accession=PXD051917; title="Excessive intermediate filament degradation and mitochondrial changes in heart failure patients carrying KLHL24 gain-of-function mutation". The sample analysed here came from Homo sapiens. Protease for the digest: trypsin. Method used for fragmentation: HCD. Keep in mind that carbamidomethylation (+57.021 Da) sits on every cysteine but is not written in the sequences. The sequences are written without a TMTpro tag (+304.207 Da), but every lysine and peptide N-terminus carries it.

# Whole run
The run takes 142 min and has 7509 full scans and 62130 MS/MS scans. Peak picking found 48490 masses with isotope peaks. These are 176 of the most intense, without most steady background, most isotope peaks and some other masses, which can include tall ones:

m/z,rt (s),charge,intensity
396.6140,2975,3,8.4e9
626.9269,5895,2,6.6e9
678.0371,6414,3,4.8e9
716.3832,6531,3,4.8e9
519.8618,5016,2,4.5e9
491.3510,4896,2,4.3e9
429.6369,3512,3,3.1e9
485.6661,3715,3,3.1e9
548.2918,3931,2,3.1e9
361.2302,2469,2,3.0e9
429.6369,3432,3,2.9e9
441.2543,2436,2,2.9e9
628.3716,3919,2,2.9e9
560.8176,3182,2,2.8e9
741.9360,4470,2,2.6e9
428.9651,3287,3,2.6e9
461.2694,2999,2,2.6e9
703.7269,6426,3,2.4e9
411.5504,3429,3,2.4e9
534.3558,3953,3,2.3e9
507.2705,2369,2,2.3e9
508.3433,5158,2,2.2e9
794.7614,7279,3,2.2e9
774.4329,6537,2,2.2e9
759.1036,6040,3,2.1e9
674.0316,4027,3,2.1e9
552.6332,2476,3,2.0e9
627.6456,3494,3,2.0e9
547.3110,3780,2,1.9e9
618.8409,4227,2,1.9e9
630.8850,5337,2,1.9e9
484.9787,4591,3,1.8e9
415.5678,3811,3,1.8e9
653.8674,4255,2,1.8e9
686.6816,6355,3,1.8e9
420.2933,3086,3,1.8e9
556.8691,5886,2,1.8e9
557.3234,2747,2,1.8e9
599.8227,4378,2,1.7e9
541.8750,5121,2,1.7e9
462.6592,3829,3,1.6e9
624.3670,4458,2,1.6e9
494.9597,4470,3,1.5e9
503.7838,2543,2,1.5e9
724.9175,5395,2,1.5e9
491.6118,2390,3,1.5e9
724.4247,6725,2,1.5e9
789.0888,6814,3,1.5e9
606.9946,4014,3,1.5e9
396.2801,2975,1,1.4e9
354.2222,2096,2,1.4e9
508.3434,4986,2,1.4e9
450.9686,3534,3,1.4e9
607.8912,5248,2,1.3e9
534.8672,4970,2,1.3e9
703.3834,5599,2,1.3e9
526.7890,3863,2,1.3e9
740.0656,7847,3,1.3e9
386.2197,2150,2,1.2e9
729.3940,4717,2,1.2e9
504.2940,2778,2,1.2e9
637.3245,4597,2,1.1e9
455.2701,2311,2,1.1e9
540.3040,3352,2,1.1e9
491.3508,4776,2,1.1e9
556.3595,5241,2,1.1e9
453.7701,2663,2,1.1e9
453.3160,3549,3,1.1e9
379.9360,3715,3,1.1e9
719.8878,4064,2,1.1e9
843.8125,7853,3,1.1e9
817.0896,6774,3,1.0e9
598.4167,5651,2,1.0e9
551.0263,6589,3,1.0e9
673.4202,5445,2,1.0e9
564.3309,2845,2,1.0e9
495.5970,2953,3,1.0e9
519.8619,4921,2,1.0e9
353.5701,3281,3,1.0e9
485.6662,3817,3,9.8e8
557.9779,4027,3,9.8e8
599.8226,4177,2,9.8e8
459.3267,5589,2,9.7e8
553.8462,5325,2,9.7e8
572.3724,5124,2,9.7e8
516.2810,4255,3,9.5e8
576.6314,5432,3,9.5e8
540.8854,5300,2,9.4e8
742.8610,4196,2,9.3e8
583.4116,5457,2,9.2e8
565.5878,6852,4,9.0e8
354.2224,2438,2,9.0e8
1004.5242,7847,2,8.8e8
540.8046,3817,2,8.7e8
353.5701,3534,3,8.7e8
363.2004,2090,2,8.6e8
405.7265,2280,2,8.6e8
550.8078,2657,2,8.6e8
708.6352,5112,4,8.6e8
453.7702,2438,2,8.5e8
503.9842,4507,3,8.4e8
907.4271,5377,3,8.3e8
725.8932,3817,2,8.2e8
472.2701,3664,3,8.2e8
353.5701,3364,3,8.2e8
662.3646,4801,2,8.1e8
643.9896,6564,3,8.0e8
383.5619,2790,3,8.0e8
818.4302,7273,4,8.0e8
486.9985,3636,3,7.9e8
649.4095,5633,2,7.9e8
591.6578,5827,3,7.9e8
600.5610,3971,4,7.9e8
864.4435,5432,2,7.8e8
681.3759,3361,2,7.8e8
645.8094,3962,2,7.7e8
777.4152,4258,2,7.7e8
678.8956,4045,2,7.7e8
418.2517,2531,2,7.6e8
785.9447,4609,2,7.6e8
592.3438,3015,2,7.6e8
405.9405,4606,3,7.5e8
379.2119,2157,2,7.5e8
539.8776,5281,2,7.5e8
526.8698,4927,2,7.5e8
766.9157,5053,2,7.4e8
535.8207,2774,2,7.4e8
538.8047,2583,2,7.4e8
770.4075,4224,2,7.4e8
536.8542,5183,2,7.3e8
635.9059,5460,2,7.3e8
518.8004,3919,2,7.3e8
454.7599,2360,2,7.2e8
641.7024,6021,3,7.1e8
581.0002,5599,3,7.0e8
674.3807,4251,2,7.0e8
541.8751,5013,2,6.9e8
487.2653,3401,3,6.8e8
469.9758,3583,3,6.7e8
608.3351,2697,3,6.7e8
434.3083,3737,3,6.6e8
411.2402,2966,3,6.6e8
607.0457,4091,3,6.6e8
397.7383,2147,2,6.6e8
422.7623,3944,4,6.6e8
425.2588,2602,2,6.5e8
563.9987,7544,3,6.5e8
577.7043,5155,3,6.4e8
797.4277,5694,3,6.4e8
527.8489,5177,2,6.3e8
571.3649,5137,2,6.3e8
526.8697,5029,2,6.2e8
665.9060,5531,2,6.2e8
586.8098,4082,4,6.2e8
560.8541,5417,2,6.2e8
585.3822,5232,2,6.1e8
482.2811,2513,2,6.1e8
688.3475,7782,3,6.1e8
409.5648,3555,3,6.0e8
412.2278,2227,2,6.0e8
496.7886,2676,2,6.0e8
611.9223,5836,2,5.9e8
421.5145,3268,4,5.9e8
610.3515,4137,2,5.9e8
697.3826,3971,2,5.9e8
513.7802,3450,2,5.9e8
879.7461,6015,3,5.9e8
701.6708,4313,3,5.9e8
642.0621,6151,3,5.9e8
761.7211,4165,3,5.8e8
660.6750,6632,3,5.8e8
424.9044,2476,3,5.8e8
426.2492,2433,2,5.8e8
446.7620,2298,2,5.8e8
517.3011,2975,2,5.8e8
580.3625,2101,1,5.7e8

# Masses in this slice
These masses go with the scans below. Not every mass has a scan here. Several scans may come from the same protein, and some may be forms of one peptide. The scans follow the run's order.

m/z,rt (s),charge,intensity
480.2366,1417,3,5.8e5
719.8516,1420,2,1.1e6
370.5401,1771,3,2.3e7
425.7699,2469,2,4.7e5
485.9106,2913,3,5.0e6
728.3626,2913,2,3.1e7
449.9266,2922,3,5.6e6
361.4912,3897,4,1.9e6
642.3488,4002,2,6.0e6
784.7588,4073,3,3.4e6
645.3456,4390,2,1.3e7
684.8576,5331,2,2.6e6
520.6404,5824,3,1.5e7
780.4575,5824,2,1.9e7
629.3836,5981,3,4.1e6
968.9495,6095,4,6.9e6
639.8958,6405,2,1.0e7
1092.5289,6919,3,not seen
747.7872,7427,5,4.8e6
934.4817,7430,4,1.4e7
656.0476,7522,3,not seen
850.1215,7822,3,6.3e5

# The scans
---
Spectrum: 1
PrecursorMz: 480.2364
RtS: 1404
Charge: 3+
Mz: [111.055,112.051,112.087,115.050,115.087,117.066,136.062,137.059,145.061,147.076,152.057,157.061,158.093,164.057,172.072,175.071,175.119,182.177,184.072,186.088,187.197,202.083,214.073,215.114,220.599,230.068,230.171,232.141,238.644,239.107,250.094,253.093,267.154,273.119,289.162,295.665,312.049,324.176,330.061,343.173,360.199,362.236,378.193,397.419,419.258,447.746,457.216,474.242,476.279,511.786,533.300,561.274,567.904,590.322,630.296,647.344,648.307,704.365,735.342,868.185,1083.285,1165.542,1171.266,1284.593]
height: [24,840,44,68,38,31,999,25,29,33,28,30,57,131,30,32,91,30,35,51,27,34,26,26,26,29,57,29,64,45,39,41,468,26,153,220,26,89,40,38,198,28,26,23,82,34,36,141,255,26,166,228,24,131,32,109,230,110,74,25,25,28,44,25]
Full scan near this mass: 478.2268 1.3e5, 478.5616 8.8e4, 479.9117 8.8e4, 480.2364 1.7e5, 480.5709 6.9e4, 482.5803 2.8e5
Sequence: GGGGGGGSSSNAGGR
Conf.: very strong, 99%
Competing matches: nothing close
Source protein: AT-rich interactive domain-containing protein 3A (ARID3A, Q99856)
Explained peaks: b3 = 476.279; y7 = 648.307; y6 = 561.274; y4 = 360.199; b4 = 533.300; y3 = 289.162; y5 = 474.242; b5 = 590.322; b7 = 704.365; b6 = 647.344; y1 = 175.119; b2 = 419.258; y8 = 735.342; y1-17 = 158.093; int. AGG = 186.088; immonium R-17 = 112.087; y4-17 = 343.173; y5-17 = 457.216; int. GGS-18 = 184.072; int. GGS = 202.083; y7-18 = 630.296; int. GGG = 172.072; y2 = 232.141; b1 = 362.236; int. SNA = 273.119; y2-17 = 215.114

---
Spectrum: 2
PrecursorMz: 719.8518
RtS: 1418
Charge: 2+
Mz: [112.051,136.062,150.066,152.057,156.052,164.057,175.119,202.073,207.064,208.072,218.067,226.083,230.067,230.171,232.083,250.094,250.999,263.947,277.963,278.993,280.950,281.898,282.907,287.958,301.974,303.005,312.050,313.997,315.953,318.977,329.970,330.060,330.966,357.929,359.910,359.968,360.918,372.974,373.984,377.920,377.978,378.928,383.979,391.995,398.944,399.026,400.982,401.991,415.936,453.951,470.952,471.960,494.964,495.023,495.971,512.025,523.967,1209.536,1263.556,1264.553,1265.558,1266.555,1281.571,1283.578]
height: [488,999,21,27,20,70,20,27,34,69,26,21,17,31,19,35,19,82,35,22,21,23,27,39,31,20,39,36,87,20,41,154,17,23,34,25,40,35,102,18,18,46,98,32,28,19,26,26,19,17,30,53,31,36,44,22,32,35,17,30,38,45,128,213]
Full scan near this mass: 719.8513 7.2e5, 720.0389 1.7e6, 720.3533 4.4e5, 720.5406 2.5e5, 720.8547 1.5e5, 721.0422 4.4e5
Sequence: GGGGGGGSSSNAGGR
Conf.: weak, 60%
Competing matches: nothing close
Source protein: AT-rich interactive domain-containing protein 3A (ARID3A, Q99856), if the peptide is right
Explained peaks: y1 = 175.119

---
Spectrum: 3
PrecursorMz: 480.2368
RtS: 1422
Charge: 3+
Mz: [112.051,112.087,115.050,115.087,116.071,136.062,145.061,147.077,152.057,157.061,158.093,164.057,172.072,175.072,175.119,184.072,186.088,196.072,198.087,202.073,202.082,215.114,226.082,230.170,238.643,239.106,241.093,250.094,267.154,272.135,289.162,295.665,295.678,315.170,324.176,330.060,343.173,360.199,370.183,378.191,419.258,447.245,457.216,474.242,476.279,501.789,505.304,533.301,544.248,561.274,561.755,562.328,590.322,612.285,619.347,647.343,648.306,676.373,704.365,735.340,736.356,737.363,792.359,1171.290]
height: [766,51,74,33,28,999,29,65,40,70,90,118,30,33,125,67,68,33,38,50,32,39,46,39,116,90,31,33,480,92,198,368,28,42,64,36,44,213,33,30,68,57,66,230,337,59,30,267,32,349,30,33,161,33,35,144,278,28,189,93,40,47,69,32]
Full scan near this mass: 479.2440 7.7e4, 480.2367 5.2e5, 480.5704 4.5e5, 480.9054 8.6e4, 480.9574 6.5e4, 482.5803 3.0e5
The same precursor as scan 1 and at about the same time. Shared peaks include that scan's b7, y1, y3, y4, y5, y6, y7 and y8.
Sequence: GGGGGGGSSSNAGGR
Conf.: very strong, 99%
Competing matches: nothing close
Source protein: AT-rich interactive domain-containing protein 3A (ARID3A, Q99856)
Explained peaks: y6 = 561.274; b3 = 476.279; y7 = 648.306; b4 = 533.301; y5 = 474.242; y4 = 360.199; y3 = 289.162; b7 = 704.365; b5 = 590.322; b6 = 647.343; y1 = 175.119; y8 = 735.340; y3-17 = 272.135; y1-17 = 158.093; int. GG = 115.050; int. SS-18 = 157.061; y9 = 792.359; int. NA = 186.088; b2 = 419.258; int. SN-18 = 184.072; y5-17 = 457.216; int. SS-28 = 147.077; immonium R-17 = 112.087; y4-17 = 343.173; y2-17 = 215.114; a6 = 619.347; int. SS = 175.072; a5 = 562.328; int. SN = 202.082; y6-17 = 544.248; int. GGG = 172.072; a4 = 505.304; int. GS = 145.061; a7 = 676.373

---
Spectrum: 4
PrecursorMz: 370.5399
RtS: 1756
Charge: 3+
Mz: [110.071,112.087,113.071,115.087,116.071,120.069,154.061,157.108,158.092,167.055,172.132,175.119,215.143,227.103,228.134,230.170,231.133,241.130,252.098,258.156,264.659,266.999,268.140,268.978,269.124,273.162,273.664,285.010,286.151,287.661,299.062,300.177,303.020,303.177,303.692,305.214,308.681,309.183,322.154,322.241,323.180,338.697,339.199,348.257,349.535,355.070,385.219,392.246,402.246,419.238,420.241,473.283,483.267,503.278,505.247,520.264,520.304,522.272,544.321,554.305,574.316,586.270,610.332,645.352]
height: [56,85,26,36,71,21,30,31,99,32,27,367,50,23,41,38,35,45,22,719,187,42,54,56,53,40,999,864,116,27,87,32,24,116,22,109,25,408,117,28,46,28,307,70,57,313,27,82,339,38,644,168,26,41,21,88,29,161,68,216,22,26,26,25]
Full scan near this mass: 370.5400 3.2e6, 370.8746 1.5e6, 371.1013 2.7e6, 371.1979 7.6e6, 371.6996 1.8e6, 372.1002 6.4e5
Sequence: unassigned

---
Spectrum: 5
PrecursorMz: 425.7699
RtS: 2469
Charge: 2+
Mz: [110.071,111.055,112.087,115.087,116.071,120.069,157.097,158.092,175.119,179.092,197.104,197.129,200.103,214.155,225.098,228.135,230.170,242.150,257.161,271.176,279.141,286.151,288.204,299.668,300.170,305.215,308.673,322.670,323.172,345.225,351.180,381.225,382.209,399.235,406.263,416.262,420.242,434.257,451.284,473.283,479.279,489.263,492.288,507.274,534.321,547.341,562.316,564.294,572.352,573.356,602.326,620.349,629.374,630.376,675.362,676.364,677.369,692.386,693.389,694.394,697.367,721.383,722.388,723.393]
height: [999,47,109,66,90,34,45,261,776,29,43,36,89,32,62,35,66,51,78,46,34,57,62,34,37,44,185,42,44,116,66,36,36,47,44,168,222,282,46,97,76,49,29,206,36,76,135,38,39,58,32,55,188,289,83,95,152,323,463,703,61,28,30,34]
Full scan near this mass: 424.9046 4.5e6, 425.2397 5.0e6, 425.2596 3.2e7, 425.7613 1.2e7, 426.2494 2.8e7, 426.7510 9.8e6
Sequence: no reliable match

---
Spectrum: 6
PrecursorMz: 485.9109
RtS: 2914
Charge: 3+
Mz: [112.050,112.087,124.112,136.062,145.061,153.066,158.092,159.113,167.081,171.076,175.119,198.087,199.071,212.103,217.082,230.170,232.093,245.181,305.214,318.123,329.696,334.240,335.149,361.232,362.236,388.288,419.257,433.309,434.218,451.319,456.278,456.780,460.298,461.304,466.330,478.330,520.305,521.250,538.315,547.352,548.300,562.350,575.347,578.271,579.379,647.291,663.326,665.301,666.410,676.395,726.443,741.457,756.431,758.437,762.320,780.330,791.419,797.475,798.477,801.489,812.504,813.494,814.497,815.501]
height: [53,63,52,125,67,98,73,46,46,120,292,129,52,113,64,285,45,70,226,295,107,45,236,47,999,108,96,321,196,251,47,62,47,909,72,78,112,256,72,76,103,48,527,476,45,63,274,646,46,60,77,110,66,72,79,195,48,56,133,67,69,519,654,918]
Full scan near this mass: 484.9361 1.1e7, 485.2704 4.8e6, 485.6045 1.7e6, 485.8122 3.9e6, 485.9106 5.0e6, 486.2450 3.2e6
Sequence: GVNTDSGSVCR
Conf.: very strong, 99%
Competing matches: nothing close
Source protein: Xaa-Pro dipeptidase (PEPD, P12955)
Explained peaks: b1 = 362.236; b2 = 461.304; y6 = 665.301; b3 = 575.347; y5 = 578.271; a2 = 433.309; y2-17 = 318.123; y1 = 175.119; y4 = 521.250; y2 = 335.149; whole tag = 305.214; y3 = 434.218; y7 = 780.330; y7-18 = 762.320; a3 = 547.352; y1-17 = 158.092; int. SG = 145.061; int. TD = 217.082; y6-18 = 647.291; immonium R-17 = 112.087; b4 = 676.395; int. TD-18 = 199.071; b5 = 791.419; a1 = 334.240; int. SGS = 232.093

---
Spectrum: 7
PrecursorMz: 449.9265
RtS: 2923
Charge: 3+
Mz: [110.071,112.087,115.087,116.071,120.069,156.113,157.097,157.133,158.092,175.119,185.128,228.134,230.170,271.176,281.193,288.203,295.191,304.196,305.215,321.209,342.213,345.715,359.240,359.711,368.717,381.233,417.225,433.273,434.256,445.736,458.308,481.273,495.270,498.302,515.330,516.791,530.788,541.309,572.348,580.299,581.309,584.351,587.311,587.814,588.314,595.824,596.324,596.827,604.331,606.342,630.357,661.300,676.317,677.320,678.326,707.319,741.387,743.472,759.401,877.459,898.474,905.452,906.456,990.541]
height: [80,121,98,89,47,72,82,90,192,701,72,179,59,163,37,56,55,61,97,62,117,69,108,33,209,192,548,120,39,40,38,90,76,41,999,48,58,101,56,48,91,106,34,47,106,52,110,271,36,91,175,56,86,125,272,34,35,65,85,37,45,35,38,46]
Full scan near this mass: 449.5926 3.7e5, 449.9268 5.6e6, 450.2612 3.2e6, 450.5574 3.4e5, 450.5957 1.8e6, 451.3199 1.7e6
Sequence: QREN(deam)GVALR
Conf.: very strong, 99%
Competing matches: nothing close
Source protein: 4'-phosphopantetheine phosphatase (PANK4, Q9NVE7)
Explained peaks: y5 = 515.330; y1 = 175.119; b4^2 = 417.225; y1-17 = 158.092; int. GVA = 228.134; y6 = 630.357; y2-17 = 271.176; immonium R-17 = 112.087; b1 = 433.273; y3-17 = 342.213; y3 = 359.240; whole tag = 305.215; int. AL-28 = 157.133; y7 = 759.401; int. GV = 157.097; b6^2 = 495.270; int. AL = 185.128; b7^2 = 530.788; b2-17 = 572.348; y2 = 288.203; b2^2 = 295.191; y8-17 = 898.474; y5-17 = 498.302; b5^2 = 445.736; y4 = 458.308; y7-18 = 741.387; b3^2 = 359.711

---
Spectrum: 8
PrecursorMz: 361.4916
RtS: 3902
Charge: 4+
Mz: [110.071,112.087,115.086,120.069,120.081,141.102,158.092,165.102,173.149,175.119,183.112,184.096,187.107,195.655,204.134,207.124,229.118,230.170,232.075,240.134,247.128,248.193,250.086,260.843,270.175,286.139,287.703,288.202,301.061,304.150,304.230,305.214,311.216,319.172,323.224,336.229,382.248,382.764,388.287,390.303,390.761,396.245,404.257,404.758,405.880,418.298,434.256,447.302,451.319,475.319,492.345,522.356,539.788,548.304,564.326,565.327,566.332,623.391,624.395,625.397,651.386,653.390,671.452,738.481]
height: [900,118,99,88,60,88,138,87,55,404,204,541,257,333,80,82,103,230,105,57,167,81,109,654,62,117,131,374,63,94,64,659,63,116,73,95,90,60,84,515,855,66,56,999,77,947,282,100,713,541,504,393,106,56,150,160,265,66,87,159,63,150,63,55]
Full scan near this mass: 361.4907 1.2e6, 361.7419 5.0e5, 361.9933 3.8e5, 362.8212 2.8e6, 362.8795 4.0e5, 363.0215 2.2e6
Sequence: LRPHLAK
Conf.: very strong, 99%
Competing matches: nothing close
Source protein: 28S rRNA (cytosine-C(5))-methyltransferase (NSUN5, Q96P11)
Explained peaks: b4^2 = 404.758; b1 = 418.298; immonium H = 110.071; y1 = 451.319; whole tag = 305.214; a1 = 390.303; y2 = 522.356; b2^2 = 287.703; immonium R-17 = 112.087; b3^2 = 336.229; b4-17^2 = 396.245; b3 = 671.452; b4^3 = 270.175

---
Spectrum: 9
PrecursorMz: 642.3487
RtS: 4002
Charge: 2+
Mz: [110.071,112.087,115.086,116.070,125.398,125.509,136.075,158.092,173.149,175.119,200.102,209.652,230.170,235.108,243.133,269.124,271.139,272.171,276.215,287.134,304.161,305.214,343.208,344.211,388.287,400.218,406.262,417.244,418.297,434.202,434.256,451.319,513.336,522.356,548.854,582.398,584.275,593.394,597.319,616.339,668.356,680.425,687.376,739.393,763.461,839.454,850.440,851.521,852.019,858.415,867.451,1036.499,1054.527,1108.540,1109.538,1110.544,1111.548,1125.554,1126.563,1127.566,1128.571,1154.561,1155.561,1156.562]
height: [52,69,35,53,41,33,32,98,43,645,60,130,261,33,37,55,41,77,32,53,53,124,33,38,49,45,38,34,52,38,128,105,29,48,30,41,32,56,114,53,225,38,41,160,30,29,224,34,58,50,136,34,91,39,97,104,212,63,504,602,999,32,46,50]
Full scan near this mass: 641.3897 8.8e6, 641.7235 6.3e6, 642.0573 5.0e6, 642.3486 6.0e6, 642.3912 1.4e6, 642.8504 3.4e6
Sequence: EYAAQLER
Conf.: very strong, 99%
Competing matches: nothing close
Source protein: Coiled-coil and C2 domain-containing protein 1A (CC2D1A, Q6P1N0)
Explained peaks: y1 = 175.119; b3 = 668.356; y7 = 850.440; b4 = 739.393; b5 = 867.451; b1 = 434.256; whole tag = 305.214; b2 = 597.319; y1-17 = 158.092; immonium R-17 = 112.087; y5 = 616.339; y2-17 = 287.134; y2 = 304.161; y3-17 = 400.218; int. AAQ = 271.139; y6 = 687.376; int. YAAQ = 434.202; a1 = 406.262; y3 = 417.244; immonium Y = 136.075; a5 = 839.454

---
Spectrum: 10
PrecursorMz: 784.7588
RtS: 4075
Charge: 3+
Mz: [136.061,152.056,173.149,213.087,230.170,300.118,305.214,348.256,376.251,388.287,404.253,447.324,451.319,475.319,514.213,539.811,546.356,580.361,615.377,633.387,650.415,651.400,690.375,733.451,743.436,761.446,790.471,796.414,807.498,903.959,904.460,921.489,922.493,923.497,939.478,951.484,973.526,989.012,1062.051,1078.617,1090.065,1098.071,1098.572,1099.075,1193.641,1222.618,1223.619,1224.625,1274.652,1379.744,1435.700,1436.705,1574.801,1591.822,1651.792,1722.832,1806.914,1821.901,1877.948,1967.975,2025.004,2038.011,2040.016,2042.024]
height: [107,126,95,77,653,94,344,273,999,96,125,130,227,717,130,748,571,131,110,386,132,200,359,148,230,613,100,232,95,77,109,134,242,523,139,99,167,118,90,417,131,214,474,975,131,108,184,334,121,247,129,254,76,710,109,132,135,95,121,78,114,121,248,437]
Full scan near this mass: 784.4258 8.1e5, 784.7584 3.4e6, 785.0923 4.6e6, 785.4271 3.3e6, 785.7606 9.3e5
Sequence: AVASQPDSVDAAERAEK
Conf.: very strong, 99%
Competing matches: nothing close
Source protein: 4'-phosphopantetheine phosphatase (PANK4, Q9NVE7)
Explained peaks: b1 = 376.251; y7^2 = 539.811; b2 = 475.319; y12 = 1591.822; b5 = 761.446; b3 = 546.356; y7 = 1078.617; b4 = 633.387; y10^2 = 690.375; whole tag = 305.214; a1 = 348.256; y10 = 1379.744; y12^2 = 796.414; b5-18 = 743.436; y1 = 451.319; y3 = 651.400; b7 = 973.526; a5 = 733.451; y15^2 = 939.478; y14 = 1806.914; y8 = 1193.641; y2 = 580.361; int. PDSVD = 514.213; a2 = 447.324; y4^2 = 404.253; y15 = 1877.948; b10 = 1274.652; y16^2 = 989.012; b4-18 = 615.377; y14^2 isotope = 904.460; y4-17 = 790.471; b16^2 = 951.484; y4 = 807.498; int. PDS = 300.118; y14^2 = 903.959; int. PD = 213.087; y12-17 = 1574.801

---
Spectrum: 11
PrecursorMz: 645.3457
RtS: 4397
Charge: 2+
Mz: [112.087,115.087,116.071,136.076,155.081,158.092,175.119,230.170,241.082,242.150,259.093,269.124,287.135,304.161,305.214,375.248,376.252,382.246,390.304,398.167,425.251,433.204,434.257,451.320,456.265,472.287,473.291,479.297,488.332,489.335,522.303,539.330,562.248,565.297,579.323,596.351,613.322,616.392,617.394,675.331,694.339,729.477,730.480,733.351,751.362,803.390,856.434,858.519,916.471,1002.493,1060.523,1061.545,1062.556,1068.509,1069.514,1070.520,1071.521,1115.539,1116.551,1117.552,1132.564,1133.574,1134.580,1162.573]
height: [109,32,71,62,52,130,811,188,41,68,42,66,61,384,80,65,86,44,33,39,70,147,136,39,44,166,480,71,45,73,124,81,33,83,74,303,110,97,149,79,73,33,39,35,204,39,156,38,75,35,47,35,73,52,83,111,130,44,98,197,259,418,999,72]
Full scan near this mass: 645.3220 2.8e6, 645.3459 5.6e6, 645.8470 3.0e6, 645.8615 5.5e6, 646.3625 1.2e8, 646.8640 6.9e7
Sequence: EMEGPPGLR
Conf.: very strong, 99%
Competing matches: nothing close
Source protein: GDH/6PGL endoplasmic bifunctional protein (H6PD, O95479)
Explained peaks: y1 = 175.119; y6 = 596.351; b4 = 751.362; y8 = 856.434; b1 = 434.257; y1-17 = 158.092; y5-17 = 522.303; immonium R-17 = 112.087; b2 = 565.297; y5 = 539.330; whole tag = 305.214; y6-17 = 579.323; b3 = 694.339; y4-17 = 425.251; b7 = 1002.493; b4-18 = 733.351

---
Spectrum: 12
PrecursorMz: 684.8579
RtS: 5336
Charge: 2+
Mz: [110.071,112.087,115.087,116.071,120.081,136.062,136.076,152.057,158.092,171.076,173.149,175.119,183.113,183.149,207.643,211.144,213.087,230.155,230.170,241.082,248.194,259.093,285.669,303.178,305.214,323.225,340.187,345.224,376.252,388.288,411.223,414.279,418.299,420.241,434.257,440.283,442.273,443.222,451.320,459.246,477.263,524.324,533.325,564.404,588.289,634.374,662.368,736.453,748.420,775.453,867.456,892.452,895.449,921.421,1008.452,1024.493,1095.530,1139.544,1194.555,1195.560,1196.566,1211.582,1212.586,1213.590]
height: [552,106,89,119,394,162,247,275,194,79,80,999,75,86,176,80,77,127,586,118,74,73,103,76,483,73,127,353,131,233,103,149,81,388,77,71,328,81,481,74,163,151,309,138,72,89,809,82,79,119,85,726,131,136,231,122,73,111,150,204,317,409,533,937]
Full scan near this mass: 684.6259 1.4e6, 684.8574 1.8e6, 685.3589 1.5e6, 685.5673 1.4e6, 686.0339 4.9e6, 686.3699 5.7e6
Sequence: GTADDM(ox)LAVR
Conf.: weak, 60%
Competing matches: nothing close
Source protein: Rho GTPase-activating protein 23 (ARHGAP23, Q9P227), if the peptide is right
Explained peaks: y1 = 175.119; whole tag = 305.214; y3 = 345.224; y1-17 = 158.092; b7 = 1024.493; immonium R-17 = 112.087; y5^2 = 303.178; b8 = 1095.530

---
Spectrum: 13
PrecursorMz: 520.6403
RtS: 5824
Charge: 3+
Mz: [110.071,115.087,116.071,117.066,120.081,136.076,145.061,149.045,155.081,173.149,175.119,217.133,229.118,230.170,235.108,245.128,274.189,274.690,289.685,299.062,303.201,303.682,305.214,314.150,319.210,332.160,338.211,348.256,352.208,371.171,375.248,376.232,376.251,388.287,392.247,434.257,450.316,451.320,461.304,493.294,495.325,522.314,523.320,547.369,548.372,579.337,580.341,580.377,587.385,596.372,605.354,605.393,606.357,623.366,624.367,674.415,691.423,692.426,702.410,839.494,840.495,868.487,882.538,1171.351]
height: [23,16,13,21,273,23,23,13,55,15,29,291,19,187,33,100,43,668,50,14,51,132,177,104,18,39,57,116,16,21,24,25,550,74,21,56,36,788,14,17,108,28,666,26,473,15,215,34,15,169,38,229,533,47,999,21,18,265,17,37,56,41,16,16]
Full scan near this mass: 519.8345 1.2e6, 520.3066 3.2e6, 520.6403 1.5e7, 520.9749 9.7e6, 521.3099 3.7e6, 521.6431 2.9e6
Sequence: AFTPFSGPK
Conf.: very strong, 99%
Competing matches: nothing close
Source protein: Xaa-Pro dipeptidase (PEPD, P12955)
Explained peaks: b3 = 624.367; y1 = 451.320; y2^2 = 274.690; b2 = 523.320; b1 = 376.251; b3-18 = 606.357; y2 = 548.372; int. PF-28 = 217.133; immonium F = 120.081; y4 = 692.426; y3 = 605.393; whole tag = 305.214; a3 = 596.372; a1 = 348.256; a2 = 495.325; int. PFS-18 = 314.150; int. PF = 245.128; a5 = 840.495; int. GP = 155.081; y3^2 = 303.201; b5 = 868.487; int. PFS = 332.160; y5 = 839.494; int. FS = 235.108; int. SG = 145.061; int. SG-28 = 117.066; y4-18 = 674.415; y3-18 = 587.385

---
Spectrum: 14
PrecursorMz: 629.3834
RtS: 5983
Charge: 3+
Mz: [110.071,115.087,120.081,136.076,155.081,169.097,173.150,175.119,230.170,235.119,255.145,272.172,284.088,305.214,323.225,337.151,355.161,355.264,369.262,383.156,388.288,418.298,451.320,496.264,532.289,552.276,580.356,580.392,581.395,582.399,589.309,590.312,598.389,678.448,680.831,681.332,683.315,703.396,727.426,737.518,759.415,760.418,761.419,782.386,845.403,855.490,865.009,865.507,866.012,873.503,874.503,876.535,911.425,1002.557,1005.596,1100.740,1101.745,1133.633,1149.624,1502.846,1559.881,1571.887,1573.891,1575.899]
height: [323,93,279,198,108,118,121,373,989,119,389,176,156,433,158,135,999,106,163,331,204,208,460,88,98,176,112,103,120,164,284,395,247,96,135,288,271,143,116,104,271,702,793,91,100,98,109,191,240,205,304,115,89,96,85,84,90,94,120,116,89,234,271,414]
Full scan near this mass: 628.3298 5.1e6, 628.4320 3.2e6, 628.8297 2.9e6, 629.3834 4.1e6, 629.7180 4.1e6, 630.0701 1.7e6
Sequence: KFFQEFK
Conf.: strong, 90%
Competing matches: nothing close
Source protein: UBX domain-containing protein 6 (UBXN6, Q9BZV1)
Explained peaks: y1 = 451.320; whole tag = 305.214; immonium F = 120.081; y2 = 598.389; b1^2 = 369.262; y6 = 1149.624; y3 = 727.426; b4^2 = 580.356; b1 = 737.518; y4 = 855.490; y5 = 1002.557

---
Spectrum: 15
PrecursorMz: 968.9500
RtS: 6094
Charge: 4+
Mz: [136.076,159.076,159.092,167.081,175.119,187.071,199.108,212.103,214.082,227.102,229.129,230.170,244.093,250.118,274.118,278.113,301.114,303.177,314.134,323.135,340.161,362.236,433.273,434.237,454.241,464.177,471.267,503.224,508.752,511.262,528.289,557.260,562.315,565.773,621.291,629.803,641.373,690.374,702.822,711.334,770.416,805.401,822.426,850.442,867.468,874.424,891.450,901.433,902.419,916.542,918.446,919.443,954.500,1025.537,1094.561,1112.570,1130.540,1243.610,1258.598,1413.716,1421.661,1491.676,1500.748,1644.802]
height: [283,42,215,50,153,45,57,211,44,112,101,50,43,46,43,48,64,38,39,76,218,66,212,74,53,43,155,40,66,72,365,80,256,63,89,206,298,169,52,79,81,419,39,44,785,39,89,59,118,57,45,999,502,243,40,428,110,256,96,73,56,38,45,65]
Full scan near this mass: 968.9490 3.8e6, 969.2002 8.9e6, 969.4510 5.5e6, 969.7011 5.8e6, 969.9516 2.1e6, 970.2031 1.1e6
Sequence: GAEQDNPNQYSWGENYAGSSGLMSASPELGPAQR
Conf.: very strong, 99%
Competing matches: nothing close
Source protein: 4'-phosphopantetheine phosphatase (PANK4, Q9NVE7)
Explained peaks: b6 = 919.443; y8 = 867.468; y9 = 954.500; y11 = 1112.570; b5 = 805.401; y5 = 528.289; y6 = 641.373; immonium Y = 136.076; y12 = 1243.610; b3 = 562.315; y10 = 1025.537; int. PNQ = 340.161; immonium W = 159.092; b2 = 433.273; int. NP = 212.103; b4 = 690.374; y4 = 471.267; y1 = 175.119; b6-17 = 902.419; int. PE = 227.102; b8 = 1130.540; b9 = 1258.598; a6 = 891.450; y7 = 770.416; y8^2 = 434.237; y14 = 1413.716; y5-17 = 511.262; b1 = 362.236; y17 = 1644.802; int. GEN = 301.114; b6-18 = 901.433; int. PE-28 = 199.108; b10 = 1421.661; y4-17 = 454.241; int. NY = 278.113; int. NY-28 = 250.118; y15 = 1500.748; int. GE = 187.071; y8-17 = 850.442; int. SW = 274.118; int. QD = 244.093; int. GENY = 464.177; int. SA = 159.076; y11-18 = 1094.561; int. PNQY = 503.224; int. SPE = 314.134; b11-17 = 1491.676; y2 = 303.177

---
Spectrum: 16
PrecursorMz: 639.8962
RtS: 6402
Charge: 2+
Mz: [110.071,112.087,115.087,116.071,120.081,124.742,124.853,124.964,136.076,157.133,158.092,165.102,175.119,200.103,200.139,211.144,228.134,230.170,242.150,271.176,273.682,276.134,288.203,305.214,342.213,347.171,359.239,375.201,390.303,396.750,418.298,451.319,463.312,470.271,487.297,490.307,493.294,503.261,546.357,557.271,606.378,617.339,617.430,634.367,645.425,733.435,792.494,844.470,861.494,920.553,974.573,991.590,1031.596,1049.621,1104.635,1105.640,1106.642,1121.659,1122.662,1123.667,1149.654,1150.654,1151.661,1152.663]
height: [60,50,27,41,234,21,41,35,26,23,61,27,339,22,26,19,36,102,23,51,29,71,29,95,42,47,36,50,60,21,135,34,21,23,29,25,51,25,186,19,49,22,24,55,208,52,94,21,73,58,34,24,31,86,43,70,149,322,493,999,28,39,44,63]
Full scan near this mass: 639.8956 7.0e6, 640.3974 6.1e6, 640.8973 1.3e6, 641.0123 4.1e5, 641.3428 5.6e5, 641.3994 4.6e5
Sequence: LQVFQALR
Conf.: very strong, 99%
Competing matches: nothing close
Source protein: GDH/6PGL endoplasmic bifunctional protein (H6PD, O95479)
Explained peaks: y1 = 175.119; immonium F = 120.081; b3 = 645.425; b2 = 546.357; b1 = 418.298; whole tag = 305.214; b4 = 792.494; y7 = 861.494; y1-17 = 158.092; a1 = 390.303; b5 = 920.553; y5 = 634.367; y6 = 733.435; y2-17 = 271.176; int. QVF = 375.201; immonium R-17 = 112.087; int. FQA = 347.171; y3-17 = 342.213; y3 = 359.239; y4 = 487.297; y2 = 288.203; int. QVFQ = 503.261; a3 = 617.430; b6 = 991.590; y4-17 = 470.271; y5-17 = 617.339; y7-17 = 844.470

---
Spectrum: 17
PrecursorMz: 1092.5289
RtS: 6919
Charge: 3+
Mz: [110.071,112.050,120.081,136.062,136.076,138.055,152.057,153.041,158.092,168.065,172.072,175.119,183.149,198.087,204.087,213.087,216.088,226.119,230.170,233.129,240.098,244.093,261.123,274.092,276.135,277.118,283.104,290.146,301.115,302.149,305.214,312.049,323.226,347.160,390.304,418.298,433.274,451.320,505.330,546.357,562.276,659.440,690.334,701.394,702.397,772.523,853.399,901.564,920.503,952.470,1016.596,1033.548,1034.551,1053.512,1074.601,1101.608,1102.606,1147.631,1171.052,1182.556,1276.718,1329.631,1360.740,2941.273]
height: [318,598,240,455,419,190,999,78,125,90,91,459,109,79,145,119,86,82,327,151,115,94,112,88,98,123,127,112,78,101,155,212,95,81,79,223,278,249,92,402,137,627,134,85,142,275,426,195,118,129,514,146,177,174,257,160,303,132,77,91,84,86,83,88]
Sequence: unidentified

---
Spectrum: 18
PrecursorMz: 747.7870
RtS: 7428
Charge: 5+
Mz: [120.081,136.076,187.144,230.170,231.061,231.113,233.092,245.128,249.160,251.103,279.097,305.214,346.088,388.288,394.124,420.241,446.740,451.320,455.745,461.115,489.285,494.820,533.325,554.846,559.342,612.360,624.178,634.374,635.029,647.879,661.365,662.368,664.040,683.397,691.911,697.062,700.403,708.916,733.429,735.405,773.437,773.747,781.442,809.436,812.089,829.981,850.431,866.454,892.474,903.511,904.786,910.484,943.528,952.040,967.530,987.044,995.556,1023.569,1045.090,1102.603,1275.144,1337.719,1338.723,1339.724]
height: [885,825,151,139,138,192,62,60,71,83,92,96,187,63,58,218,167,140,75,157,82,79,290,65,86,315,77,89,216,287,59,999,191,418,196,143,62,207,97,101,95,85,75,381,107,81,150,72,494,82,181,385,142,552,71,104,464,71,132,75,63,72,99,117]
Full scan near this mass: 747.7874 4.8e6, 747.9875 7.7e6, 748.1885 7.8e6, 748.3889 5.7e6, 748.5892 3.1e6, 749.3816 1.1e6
Sequence: DLEFTIYDDDDVSPFLEGLEERPQRK
Conf.: very strong, 99%
Competing matches: nothing close
Source protein: Proteasome subunit alpha type-1 (PSMA1, P25786)
Explained peaks: b3 = 662.368; immonium F = 120.081; immonium Y = 136.076; y13^2 = 952.040; b5-18 = 892.474; y14^2 = 995.556; b5 = 910.484; b4 = 809.436; b2 = 533.325; b1 = 420.241; y13^3 = 635.029; y9^2 = 708.916; y14^3 = 664.040; int. DDD = 346.088; y20^3 = 904.786; int. DDDD = 461.115; y19^3 = 850.431; y15^3 = 697.062; y13-17^2 = 943.528; y1 = 451.320; int. DD = 231.061; y15^2 = 1045.090; y18^3 = 812.089; y14-17^2 = 987.044; y16^3 = 735.405; whole tag = 305.214; y10^2 = 773.437; int. YD = 279.097; a3 = 634.374; y6^2 = 559.342; y17^3 = 773.747; int. YD-28 = 251.103; y12^2 = 903.511; y11^2 = 829.981; y5^2 = 494.820; a4 = 781.442; y16^2 = 1102.603; b6 = 1023.569; y19^2 = 1275.144; y9-17^2 = 700.403; int. PF = 245.128; int. YDD = 394.124

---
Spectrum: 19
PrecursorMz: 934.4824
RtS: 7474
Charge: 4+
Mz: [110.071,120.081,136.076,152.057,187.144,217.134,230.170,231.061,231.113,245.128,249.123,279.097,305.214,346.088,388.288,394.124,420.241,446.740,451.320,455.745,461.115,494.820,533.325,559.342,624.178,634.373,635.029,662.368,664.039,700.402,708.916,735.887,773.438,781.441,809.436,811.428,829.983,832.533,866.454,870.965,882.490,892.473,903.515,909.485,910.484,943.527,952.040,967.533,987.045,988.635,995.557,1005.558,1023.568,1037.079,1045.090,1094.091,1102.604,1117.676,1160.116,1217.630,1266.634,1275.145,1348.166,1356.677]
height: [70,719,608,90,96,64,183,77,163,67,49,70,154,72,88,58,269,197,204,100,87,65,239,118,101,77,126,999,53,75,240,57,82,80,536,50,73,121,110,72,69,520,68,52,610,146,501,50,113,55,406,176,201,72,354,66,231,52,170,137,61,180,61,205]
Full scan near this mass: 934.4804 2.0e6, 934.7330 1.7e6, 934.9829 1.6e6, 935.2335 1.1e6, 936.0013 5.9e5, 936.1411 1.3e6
The same neutral mass as scan 18, in a different charge state. Shared peaks include that scan's y12^2, y13^2, y13^3, y14^2, y14^3, y15^2, y16^2 and y19^2.
Sequence: DLEFTIYDDDDVSPFLEGLEERPQRK
Conf.: very strong, 99%
Competing matches: nothing close
Source protein: Proteasome subunit alpha type-1 (PSMA1, P25786)
Explained peaks: b3 = 662.368; immonium F = 120.081; b5 = 910.484; immonium Y = 136.076; b4 = 809.436; b5-18 = 892.473; y13^2 = 952.040; y14^2 = 995.557; y15^2 = 1045.090; b1 = 420.241; y9^2 = 708.916; b2 = 533.325; y16^2 = 1102.604; y20^2 = 1356.677; y1 = 451.320; b6 = 1023.568; y19^2 = 1275.145; b6-18 = 1005.558; y17^2 = 1160.116; int. FT-18 = 231.113; whole tag = 305.214; y13-17^2 = 943.527; y18^2 = 1217.630; y13^3 = 635.029; y4 = 832.533; y6^2 = 559.342; y14-17^2 = 987.045; int. DDDD = 461.115; y10^2 = 773.438; a4 = 781.441; int. DD = 231.061; a3 = 634.373; y9-17^2 = 700.402; y11^2 = 829.983; int. DDD = 346.088; int. YD = 279.097; a5 = 882.490; y12^2 = 903.515; int. PF = 245.128; y16-17^2 = 1094.091; y5^2 = 494.820; int. PF-28 = 217.134; y20-17^2 = 1348.166; y19-17^2 = 1266.634; int. YDD = 394.124; y5 = 988.635; y14^3 = 664.039; y6 = 1117.676; int. FT = 249.123

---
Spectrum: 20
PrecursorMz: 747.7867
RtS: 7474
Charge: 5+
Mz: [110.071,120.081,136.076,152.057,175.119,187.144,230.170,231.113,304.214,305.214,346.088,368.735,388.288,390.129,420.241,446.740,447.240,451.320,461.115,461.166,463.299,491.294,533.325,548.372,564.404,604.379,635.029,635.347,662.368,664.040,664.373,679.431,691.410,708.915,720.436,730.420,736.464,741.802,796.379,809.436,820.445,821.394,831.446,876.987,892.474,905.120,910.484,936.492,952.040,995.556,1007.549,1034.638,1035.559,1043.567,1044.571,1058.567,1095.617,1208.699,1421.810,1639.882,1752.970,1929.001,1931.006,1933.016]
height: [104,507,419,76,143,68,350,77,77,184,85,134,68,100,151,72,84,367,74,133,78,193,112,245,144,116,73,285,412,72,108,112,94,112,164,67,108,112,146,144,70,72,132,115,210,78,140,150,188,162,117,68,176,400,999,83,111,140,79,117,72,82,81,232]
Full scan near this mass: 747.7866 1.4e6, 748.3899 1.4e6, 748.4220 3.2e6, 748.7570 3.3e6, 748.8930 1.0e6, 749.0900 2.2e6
Same precursor as scan 18. Shared peaks include that scan's b4, b5, y1, y9^2, y13^2, y13^3, y14^2 and y14^3.
Sequence: DLEFTIYDDDDVSPFLEGLEERPQRK
Conf.: strong, 90%
Competing matches: nothing close
Source protein: Proteasome subunit alpha type-1 (PSMA1, P25786)
Explained peaks: immonium F = 120.081; immonium Y = 136.076; b3 = 662.368; y1 = 451.320; b5-18 = 892.474; y13^2 = 952.040; whole tag = 305.214; y14^2 = 995.556; b1 = 420.241; b4 = 809.436; b5 = 910.484; b2 = 533.325; y9^2 = 708.915; y14^3 isotope = 664.373; int. DDD = 346.088; y2^2 = 304.214; int. DDDD = 461.115; y13^3 = 635.029; y14^3 = 664.040
Probable co-eluting peptide: WLSMNVLMLDEKR (3+, m/z 748.42): y1 = 175.119; b2 = 604.379; b3 = 691.410; y3 = 736.464; b5 = 936.492; b6 = 1035.559; y6 = 1095.617; y7 = 1208.699; y9 = 1421.810; y11 = 1639.882; y12 = 1752.970

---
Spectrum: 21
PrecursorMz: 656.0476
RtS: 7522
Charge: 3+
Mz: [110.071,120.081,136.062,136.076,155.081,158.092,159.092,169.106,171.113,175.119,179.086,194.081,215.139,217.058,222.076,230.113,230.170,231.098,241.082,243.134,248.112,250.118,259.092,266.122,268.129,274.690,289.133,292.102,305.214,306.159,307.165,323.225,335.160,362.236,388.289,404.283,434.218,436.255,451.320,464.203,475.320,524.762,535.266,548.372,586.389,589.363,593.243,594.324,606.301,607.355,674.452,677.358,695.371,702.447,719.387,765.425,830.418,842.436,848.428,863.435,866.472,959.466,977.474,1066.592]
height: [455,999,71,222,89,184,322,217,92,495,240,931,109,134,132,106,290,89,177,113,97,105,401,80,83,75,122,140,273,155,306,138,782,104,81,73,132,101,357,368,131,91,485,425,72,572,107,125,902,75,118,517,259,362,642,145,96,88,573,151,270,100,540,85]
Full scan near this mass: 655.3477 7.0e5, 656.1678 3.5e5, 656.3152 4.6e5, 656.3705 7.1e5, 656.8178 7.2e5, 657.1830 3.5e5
Sequence: GLNLPTSITSAAFTLR
Conf.: very strong, 99%
Competing matches: nothing close
Source protein: AT-rich interactive domain-containing protein 3A (ARID3A, Q99856) (or a close relative)
Explained peaks: immonium F = 120.081; b3 = 589.363; y1 = 175.119; b4 = 702.447; whole tag = 305.214; y8 = 866.472; y1-17 = 158.092; y7 = 765.425; b2 = 475.320; a4 = 674.452; int. SAA = 230.113; b1 = 362.236; y10 = 1066.592; y5 = 607.355

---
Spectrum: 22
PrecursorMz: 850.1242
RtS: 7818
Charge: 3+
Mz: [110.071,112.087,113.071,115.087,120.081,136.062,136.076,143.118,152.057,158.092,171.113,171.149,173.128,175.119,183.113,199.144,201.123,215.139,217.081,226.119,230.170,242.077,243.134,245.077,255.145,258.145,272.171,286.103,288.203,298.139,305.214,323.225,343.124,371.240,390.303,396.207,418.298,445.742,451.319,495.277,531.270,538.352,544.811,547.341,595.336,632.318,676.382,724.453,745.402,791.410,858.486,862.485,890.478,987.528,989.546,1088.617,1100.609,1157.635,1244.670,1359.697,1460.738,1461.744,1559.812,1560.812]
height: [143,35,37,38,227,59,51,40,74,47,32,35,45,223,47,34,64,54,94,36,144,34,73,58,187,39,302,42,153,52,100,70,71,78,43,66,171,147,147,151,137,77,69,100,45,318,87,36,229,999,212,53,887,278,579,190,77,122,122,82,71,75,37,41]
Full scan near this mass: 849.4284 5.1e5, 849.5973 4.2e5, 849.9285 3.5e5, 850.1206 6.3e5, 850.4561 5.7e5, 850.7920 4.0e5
Sequence: IEEDVVVTDSGIELLTCVPR
Conf.: very strong, 99%
Competing matches: nothing close
Source protein: Xaa-Pro dipeptidase (PEPD, P12955)
Explained peaks: b4 = 791.410; b5 = 890.478; b6 = 989.546; y5 = 632.318; y2 = 272.171; y8 = 987.528; y6 = 745.402; y1 = 175.119; y7 = 858.486; b7 = 1088.617; y2-17 = 255.145; b1 = 418.298; y4 = 531.270; y10 = 1157.635; y11 = 1244.670; whole tag = 305.214; b2 = 547.341; int. TD = 217.081; b3 = 676.382; y12 = 1359.697; y3 = 371.240; y9 = 1100.609; y13 isotope = 1461.744; int. IE = 243.134; y13 = 1460.738; int. VT = 201.123; int. ED = 245.077; int. LT = 215.139; a5 = 862.485; int. VT-18 = 183.113; y1-17 = 158.092; int. VT-28 = 173.128; a1 = 390.303; y14 isotope = 1560.812; int. GI-28 = 143.118; int. SGI = 258.145; y14 = 1559.812; immonium R-17 = 112.087; int. VV-28 = 171.149; int. VV = 199.144; int. GI = 171.113

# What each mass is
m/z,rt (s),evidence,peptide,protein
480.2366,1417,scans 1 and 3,GGGGGGGSSSNAGGR,ARID3A
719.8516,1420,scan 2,GGGGGGGSSSNAGGR (uncertain),"ARID3A, if the peptide is right"
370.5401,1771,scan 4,unassigned,-
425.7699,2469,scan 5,unassigned,-
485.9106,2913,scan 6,GVNTDSGSVCR,PEPD
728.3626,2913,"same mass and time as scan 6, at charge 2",GVNTDSGSVCR,PEPD
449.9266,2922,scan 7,QREN(deam)GVALR,PANK4
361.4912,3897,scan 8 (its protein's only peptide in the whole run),LRPHLAK,NSUN5 (rests on one peptide)
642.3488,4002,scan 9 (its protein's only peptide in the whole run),EYAAQLER,CC2D1A (rests on one peptide)
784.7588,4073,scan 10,AVASQPDSVDAAERAEK,PANK4
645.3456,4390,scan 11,EMEGPPGLR,H6PD
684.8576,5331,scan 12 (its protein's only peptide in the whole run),GTADDM(ox)LAVR (uncertain),"ARHGAP23, if the peptide is right (rests on one peptide)"
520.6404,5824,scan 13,AFTPFSGPK,PEPD
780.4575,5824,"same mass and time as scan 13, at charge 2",AFTPFSGPK,PEPD
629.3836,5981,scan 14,KFFQEFK,UBXN6
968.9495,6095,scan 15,GAEQDNPNQYSWGENYAGSSGLMSASPELGPAQR,PANK4
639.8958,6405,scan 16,LQVFQALR,H6PD
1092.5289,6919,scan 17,unassigned,-
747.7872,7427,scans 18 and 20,DLEFTIYDDDDVSPFLEGLEERPQRK,PSMA1
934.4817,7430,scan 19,DLEFTIYDDDDVSPFLEGLEERPQRK,PSMA1
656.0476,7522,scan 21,GLNLPTSITSAAFTLR,ARID3A (or a close relative)
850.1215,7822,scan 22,IEEDVVVTDSGIELLTCVPR,PEPD

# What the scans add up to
- Scans 1, 3 and 21: 2 peptides of AT-rich interactive domain-containing protein 3A (ARID3A, Q99856). These scans cover residues 300-315 and 550-564 of its 593 residues. 1 of the peptides could also come from a close relative. Scan 2 may belong here too.
- Scans 6, 13 and 22: 3 peptides of Xaa-Pro dipeptidase (PEPD, P12955). These scans cover residues 149-159, 451-470 and 485-493 of its 493 residues.
- Scans 7, 10 and 15: 3 peptides of 4'-phosphopantetheine phosphatase (PANK4, Q9NVE7). These scans cover residues 368-401, 463-479 and 528-536 of its 773 residues.
- Scans 11 and 16: 2 peptides of GDH/6PGL endoplasmic bifunctional protein (H6PD, O95479). These scans cover residues 294-301 and 429-437 of its 791 residues.